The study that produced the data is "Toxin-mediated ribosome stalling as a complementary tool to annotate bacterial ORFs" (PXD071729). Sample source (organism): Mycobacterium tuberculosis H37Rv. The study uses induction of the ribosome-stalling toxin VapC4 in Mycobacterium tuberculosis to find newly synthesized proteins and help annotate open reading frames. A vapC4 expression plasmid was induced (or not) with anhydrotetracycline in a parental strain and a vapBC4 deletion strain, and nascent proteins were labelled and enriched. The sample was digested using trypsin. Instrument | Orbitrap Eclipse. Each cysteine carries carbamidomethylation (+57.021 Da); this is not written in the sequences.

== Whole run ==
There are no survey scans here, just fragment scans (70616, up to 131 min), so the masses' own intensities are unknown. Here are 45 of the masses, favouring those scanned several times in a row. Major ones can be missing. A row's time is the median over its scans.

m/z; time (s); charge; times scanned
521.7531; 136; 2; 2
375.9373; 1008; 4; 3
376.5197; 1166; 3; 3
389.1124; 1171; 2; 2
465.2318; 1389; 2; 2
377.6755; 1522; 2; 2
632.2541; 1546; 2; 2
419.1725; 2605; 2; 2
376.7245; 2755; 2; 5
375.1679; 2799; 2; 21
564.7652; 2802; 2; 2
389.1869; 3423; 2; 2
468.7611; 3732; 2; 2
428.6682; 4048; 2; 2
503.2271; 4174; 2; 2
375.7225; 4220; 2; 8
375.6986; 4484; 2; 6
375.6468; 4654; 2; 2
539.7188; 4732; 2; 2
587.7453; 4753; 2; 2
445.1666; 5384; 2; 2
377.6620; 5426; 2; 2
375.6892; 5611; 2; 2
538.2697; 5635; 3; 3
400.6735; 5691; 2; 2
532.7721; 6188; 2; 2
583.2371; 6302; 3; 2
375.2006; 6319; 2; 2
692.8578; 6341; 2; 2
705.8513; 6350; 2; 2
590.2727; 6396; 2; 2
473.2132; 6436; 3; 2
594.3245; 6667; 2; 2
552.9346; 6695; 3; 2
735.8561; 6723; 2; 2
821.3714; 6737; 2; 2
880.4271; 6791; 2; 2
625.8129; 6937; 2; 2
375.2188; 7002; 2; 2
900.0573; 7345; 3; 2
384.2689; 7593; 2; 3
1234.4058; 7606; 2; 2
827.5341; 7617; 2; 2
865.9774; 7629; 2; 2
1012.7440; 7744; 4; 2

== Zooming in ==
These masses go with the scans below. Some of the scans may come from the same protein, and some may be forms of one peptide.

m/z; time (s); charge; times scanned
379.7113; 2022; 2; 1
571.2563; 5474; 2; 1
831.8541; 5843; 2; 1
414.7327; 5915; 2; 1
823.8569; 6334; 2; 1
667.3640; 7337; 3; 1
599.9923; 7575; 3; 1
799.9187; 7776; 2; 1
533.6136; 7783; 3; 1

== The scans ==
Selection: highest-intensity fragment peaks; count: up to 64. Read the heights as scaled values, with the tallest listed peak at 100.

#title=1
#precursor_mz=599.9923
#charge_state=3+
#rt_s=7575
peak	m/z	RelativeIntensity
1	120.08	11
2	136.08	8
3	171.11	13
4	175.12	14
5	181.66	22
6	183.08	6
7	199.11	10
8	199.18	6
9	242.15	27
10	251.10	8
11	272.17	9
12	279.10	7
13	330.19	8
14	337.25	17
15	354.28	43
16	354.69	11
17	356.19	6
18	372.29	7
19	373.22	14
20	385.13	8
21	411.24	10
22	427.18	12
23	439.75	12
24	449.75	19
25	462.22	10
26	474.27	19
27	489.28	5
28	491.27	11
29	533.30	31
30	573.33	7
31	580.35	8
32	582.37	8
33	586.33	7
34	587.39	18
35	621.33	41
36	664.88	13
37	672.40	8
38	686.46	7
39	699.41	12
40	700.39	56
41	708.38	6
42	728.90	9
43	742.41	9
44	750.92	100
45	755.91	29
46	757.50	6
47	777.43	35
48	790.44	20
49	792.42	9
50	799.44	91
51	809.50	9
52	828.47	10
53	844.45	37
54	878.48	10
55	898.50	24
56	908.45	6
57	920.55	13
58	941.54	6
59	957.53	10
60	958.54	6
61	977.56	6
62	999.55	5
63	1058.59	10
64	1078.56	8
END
Peptide call: (ac)-SAPTANRPAIGVFTPTR
Probability correct: 99%
Alternatives: none in contention
Peak identities: immonium F at 120.08 | int. IG at 171.11 | y1 at 175.12 | b2-H2O at 183.08 | int. PT at 199.11 | int. AIG at 242.15 | y3-NH3 at 356.19 | y3 at 373.22 | y4 at 474.27 | y15+++ at 533.30 | y5 at 621.33 | y12++ at 664.88 | y13++ at 700.39 | y14++ at 750.92 | y7 at 777.43 | y15-H2O++ at 790.44 | y15++ at 799.44 | y10 at 1058.59 | b11 at 1078.56

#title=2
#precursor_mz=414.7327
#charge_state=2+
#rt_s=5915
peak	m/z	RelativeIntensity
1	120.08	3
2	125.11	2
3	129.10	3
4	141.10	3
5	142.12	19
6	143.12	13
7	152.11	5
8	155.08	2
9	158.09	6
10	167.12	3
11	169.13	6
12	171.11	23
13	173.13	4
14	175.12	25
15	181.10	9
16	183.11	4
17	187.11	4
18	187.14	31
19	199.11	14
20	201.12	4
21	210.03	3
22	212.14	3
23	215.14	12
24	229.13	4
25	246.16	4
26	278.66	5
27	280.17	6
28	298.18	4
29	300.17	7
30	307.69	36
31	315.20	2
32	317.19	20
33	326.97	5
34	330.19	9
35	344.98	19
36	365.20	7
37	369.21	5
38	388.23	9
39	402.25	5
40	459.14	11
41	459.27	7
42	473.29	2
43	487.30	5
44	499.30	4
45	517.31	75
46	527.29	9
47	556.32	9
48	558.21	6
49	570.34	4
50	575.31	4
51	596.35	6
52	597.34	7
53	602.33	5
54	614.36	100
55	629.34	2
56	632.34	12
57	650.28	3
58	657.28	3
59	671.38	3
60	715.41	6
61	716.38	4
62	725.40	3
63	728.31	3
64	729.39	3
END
Peptide call: VPGSVVDR
Probability correct: 90%
Alternatives: none in contention
Peak identities: y1-NH3 at 158.09 | a2 at 169.13 | y1 at 175.12 | y7++ at 365.20 | y5 at 575.31 | y6 at 632.34 | y7 at 729.39
Probable co-eluting peptide: GITPAAAAR, 2+, precursor 414.24. Ions: b2 at 171.11 | y2 at 246.16 | y3 at 317.19 | b4 at 369.21 | y4 at 388.23 | y5 at 459.27 | y6 at 556.32

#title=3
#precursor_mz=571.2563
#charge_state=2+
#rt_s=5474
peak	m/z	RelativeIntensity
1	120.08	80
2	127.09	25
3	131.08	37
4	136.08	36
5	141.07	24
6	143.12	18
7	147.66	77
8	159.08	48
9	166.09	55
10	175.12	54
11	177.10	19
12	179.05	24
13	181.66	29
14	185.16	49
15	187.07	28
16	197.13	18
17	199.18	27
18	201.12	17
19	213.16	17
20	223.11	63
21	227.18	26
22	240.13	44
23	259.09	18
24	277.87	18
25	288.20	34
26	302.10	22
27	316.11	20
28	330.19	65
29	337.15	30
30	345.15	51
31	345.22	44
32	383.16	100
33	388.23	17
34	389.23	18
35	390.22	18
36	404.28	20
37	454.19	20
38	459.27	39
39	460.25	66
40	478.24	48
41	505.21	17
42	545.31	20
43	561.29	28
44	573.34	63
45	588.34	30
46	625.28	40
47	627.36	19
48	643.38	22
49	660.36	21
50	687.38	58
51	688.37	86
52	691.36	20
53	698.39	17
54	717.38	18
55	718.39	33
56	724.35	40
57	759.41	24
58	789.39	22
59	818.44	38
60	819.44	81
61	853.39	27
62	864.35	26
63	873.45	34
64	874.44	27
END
Peptide call: SAEEVM(ox)AMTR with an M+1 precursor
Probability correct: 85%
Alternatives: none in contention
Peak identities: a2 at 131.08 | b2-H2O at 141.07 | b2 at 159.08 | y1 at 175.12 | y4 at 478.24 | y5 at 625.28 | y6 at 724.35 | y7-CH4SO at 789.39 | y7 at 853.39

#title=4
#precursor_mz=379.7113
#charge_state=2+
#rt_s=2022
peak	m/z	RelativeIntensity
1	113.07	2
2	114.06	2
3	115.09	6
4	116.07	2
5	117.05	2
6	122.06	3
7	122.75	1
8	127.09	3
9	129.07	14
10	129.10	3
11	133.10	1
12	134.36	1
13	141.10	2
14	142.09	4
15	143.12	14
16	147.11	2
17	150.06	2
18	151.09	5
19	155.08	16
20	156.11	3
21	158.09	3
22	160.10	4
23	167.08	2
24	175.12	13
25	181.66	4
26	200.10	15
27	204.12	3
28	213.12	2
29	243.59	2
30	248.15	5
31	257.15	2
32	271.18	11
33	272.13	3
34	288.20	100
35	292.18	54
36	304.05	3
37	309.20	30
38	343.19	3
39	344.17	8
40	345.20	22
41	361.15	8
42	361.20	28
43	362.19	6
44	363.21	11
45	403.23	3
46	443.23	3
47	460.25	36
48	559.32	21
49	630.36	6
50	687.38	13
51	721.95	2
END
Peptide call: AGAVGDLR
Probability correct: 99%
Alternatives: none in contention
Peak identities: b2 at 129.07 | y1-NH3 at 158.09 | y1 at 175.12 | b3 at 200.10 | y2-NH3 at 271.18 | int. VGD at 272.13 | y2 at 288.20 | y3 at 403.23 | y4-NH3 at 443.23 | y4 at 460.25 | y5 at 559.32 | y6 at 630.36 | y7 at 687.38

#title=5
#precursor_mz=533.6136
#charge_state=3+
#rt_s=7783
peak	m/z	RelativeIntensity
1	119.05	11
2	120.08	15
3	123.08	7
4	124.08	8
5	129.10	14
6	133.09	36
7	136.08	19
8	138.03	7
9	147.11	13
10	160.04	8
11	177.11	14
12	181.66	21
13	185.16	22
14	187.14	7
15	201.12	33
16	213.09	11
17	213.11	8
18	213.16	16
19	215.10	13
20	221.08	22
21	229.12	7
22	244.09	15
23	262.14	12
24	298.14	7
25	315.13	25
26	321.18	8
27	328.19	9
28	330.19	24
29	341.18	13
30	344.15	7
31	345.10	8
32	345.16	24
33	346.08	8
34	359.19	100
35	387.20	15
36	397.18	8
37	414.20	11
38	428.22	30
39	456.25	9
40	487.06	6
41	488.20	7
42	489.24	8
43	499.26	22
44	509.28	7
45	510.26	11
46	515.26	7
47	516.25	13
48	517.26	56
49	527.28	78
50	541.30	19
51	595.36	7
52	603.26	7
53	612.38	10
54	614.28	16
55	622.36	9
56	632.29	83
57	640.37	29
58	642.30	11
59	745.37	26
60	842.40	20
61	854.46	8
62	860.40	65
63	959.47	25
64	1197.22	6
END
Peptide call: LVDQALVDLDGTPDK
Probability correct: 99%
Alternatives: none in contention
Peak identities: y1-H2O at 129.10 | y1 at 147.11 | a2 at 185.16 | int. DL-CO at 201.12 | int. PD at 213.09 | b2 at 213.16 | int. VD at 215.10 | int. DL at 229.12 | int. DQ at 244.09 | y2 at 262.14 | int. DQA at 315.13 | b3 at 328.19 | y3-H2O at 341.18 | int. DLD at 344.15 | y3 at 359.19 | int. VDQA at 414.20 | int. DQAL at 428.22 | b4 at 456.25 | y5-H2O at 499.26 | b5-H2O at 509.28 | b5-NH3 at 510.26 | y5 at 517.26 | b5 at 527.28 | y6-H2O at 614.28 | b6-H2O at 622.36 | y6 at 632.29 | b6 at 640.37 | y7 at 745.37 | y8-H2O at 842.40 | b8 at 854.46 | y8 at 860.40 | y9 at 959.47

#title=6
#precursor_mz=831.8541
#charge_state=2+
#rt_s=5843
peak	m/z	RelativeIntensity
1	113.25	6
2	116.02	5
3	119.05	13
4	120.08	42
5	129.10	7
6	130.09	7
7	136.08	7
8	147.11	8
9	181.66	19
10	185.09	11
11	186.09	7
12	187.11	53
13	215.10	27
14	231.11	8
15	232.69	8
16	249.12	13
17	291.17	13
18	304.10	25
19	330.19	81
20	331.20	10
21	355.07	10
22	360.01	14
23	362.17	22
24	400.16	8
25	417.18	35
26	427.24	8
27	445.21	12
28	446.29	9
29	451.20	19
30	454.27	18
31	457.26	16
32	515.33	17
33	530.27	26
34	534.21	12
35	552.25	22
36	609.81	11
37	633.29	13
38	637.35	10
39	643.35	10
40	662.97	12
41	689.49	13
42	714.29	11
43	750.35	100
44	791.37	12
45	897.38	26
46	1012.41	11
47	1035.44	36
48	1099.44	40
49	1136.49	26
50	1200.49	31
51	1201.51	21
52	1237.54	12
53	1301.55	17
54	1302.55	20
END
Peptide call: DVFTTSDM(ox)PTTCGSK
Probability correct: 99%
Alternatives: none in contention
Peak identities: immonium F at 120.08 | y1-H2O at 129.10 | y1-NH3 at 130.09 | y1 at 147.11 | a2 at 187.11 | b2 at 215.10 | int. FT at 249.12 | y3 at 291.17 | b3 at 362.17 | b4-H2O at 445.21 | y4 at 451.20 | y5 at 552.25 | b6-H2O at 633.29 | y7 at 750.35 | y8 at 897.38 | y9 at 1012.41 | y10-CH4SO at 1035.44 | y10 at 1099.44 | y11-CH4SO at 1136.49 | y11 at 1200.49 | y12-CH4SO at 1237.54 | y12 at 1301.55 | y12 M+1 at 1302.55

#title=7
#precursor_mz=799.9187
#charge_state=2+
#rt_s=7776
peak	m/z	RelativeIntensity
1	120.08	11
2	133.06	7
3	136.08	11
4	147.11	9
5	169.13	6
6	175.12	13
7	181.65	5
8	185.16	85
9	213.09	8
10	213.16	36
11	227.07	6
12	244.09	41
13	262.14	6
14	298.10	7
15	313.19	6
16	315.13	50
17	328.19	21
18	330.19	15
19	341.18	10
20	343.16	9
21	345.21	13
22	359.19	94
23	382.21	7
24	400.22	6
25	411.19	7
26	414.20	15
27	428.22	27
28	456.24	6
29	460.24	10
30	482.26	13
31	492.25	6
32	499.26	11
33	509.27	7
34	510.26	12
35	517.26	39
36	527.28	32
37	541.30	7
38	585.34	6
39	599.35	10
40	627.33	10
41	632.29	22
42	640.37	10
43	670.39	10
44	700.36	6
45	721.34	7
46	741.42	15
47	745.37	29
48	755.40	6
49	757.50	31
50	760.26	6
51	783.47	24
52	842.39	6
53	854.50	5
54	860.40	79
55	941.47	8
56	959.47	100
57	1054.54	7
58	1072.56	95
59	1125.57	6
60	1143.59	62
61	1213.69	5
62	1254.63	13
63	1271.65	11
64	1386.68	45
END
The same neutral mass as scan 5, at another charge and at about the same time. Shared peaks include that scan's y1, y2, y3, y5, y6, y7, y8 and y9.
Peptide call: LVDQALVDLDGTPDK
Probability correct: 99%
Alternatives: none in contention
Peak identities: y1 at 147.11 | a2 at 185.16 | int. PD at 213.09 | b2 at 213.16 | int. DQ at 244.09 | y2 at 262.14 | int. QAL at 313.19 | int. DQA at 315.13 | b3 at 328.19 | y3-H2O at 341.18 | int. VDQ at 343.16 | y3 at 359.19 | int. VDQA at 414.20 | int. DQAL at 428.22 | b4 at 456.24 | y4 at 460.24 | b5-H2O at 509.27 | b5-NH3 at 510.26 | y5 at 517.26 | b5 at 527.28 | y12-H2O++ at 627.33 | y6 at 632.29 | b6 at 640.37 | y7 at 745.37 | y8-H2O at 842.39 | y8 at 860.40 | y9-H2O at 941.47 | y9 at 959.47 | y10-H2O at 1054.54 | y10 at 1072.56 | y11-H2O at 1125.57 | y11 at 1143.59 | y12-NH3 at 1254.63 | y12 at 1271.65 | y13 at 1386.68

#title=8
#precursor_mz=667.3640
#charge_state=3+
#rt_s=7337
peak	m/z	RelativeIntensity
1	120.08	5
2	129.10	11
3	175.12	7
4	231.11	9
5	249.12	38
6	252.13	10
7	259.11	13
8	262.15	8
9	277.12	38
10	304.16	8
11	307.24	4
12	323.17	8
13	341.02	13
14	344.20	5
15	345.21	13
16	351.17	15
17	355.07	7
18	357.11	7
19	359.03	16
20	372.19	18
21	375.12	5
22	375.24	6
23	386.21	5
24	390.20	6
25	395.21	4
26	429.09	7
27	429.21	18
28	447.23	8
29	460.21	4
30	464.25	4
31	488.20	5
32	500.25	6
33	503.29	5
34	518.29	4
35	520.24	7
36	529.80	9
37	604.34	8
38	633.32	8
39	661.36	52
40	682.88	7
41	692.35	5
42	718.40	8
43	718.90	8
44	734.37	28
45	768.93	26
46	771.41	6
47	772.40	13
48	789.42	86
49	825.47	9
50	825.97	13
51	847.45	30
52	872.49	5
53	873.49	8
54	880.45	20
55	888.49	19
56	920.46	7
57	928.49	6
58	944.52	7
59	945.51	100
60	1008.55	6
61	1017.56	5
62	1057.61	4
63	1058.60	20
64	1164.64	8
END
Peptide call: (pyro)-QPAALTATVGVKPTYGTVSR
Probability correct: 90%
Alternatives: none in contention
Peak identities: y1 at 175.12 | a3 at 252.13 | y2 at 262.15 | a4 at 323.17 | y3-NH3 at 344.20 | b4 at 351.17 | b5-NH3 at 447.23 | b5 at 464.25 | int. PTYGT at 520.24 | precursor-H2O+++ at 661.36 | y13++ at 682.88 | y14++ at 718.40 | y14++ M+1 at 718.90 | y15++ at 768.93 | y16++ at 825.47 | y16++ M+1 at 825.97 | y8 at 880.45 | y9 at 1008.55 | y11 at 1164.64
Probable co-eluting peptide: EFIGVQGTQLSR, 2+, precursor 667.86. Ions: b2 at 277.12 | y3 at 375.24 | b3 at 390.20 | y4 at 503.29 | y5 at 604.34 | y7 at 789.42 | y8 at 888.49 | y9 at 945.51 | y10 at 1058.60

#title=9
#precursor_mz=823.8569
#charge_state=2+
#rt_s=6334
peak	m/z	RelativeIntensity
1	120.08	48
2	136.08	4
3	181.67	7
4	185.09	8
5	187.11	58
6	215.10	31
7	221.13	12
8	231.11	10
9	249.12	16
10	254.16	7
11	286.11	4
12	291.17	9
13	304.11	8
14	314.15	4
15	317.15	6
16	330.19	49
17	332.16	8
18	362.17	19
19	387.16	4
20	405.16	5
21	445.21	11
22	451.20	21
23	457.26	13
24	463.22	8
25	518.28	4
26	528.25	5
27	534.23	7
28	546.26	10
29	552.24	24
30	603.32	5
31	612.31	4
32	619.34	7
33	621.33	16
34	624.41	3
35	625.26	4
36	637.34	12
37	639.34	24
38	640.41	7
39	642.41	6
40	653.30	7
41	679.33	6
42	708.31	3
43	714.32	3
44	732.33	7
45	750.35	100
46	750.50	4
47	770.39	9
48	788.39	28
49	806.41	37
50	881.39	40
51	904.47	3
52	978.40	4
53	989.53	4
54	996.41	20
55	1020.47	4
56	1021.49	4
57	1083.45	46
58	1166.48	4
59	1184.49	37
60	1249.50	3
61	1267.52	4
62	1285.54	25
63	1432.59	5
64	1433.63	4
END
Relative to scan 6, this peptide measures about 15.99 Da lighter. Recurring here: scan 6's b2, b3, y3, y4, y5 and y7. Shifted by that mass: that scan's y8 to 881.39, y9 to 996.41, y10 to 1083.45, y11 to 1184.49, y12 to 1285.54.
Peptide call: DVFTTSDMPTTCGSK
Probability correct: 99%
Alternatives: none in contention
Peak identities: immonium F at 120.08 | a2 at 187.11 | b2 at 215.10 | int. FT-CO at 221.13 | int. FT-H2O at 231.11 | int. FT at 249.12 | int. TSD-H2O at 286.11 | y3 at 291.17 | int. TSD at 304.11 | b3 at 362.17 | int. TTSD at 405.16 | b4-H2O at 445.21 | y4 at 451.20 | b4 at 463.22 | b5-H2O at 546.26 | y5 at 552.24 | y6 at 653.30 | y7-H2O at 732.33 | y7 at 750.35 | y8 at 881.39 | y9-H2O at 978.40 | y9 at 996.41 | y10 at 1083.45 | y11-H2O at 1166.48 | y11 at 1184.49 | y12-H2O at 1267.52 | y12 at 1285.54

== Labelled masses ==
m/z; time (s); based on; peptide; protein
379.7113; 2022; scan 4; AGAVGDLR; gatA
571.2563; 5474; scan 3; SAEEVM(ox)AMTR with an M+1 precursor; gatA
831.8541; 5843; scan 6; DVFTTSDM(ox)PTTCGSK; gatA
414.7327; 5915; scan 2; VPGSVVDR; Rv2900c
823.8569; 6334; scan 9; DVFTTSDMPTTCGSK; gatA
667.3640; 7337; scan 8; (pyro)-QPAALTATVGVKPTYGTVSR; gatA
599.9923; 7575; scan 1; (ac)-SAPTANRPAIGVFTPTR; Probable succinate dehydrogenase [membrane anchor subunit] (Succinic dehydrogenase) (O53671)
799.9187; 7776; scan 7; LVDQALVDLDGTPDK; eno
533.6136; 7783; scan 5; LVDQALVDLDGTPDK; eno

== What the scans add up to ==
- Scans 3, 4, 6, 8 and 9: 4 peptides of Glutamyl-tRNA(Gln) amidotransferase subunit A (gatA, P9WQA1). These scans cover residues 82-96, 183-202, 256-263 and 347-356 of its 494 residues.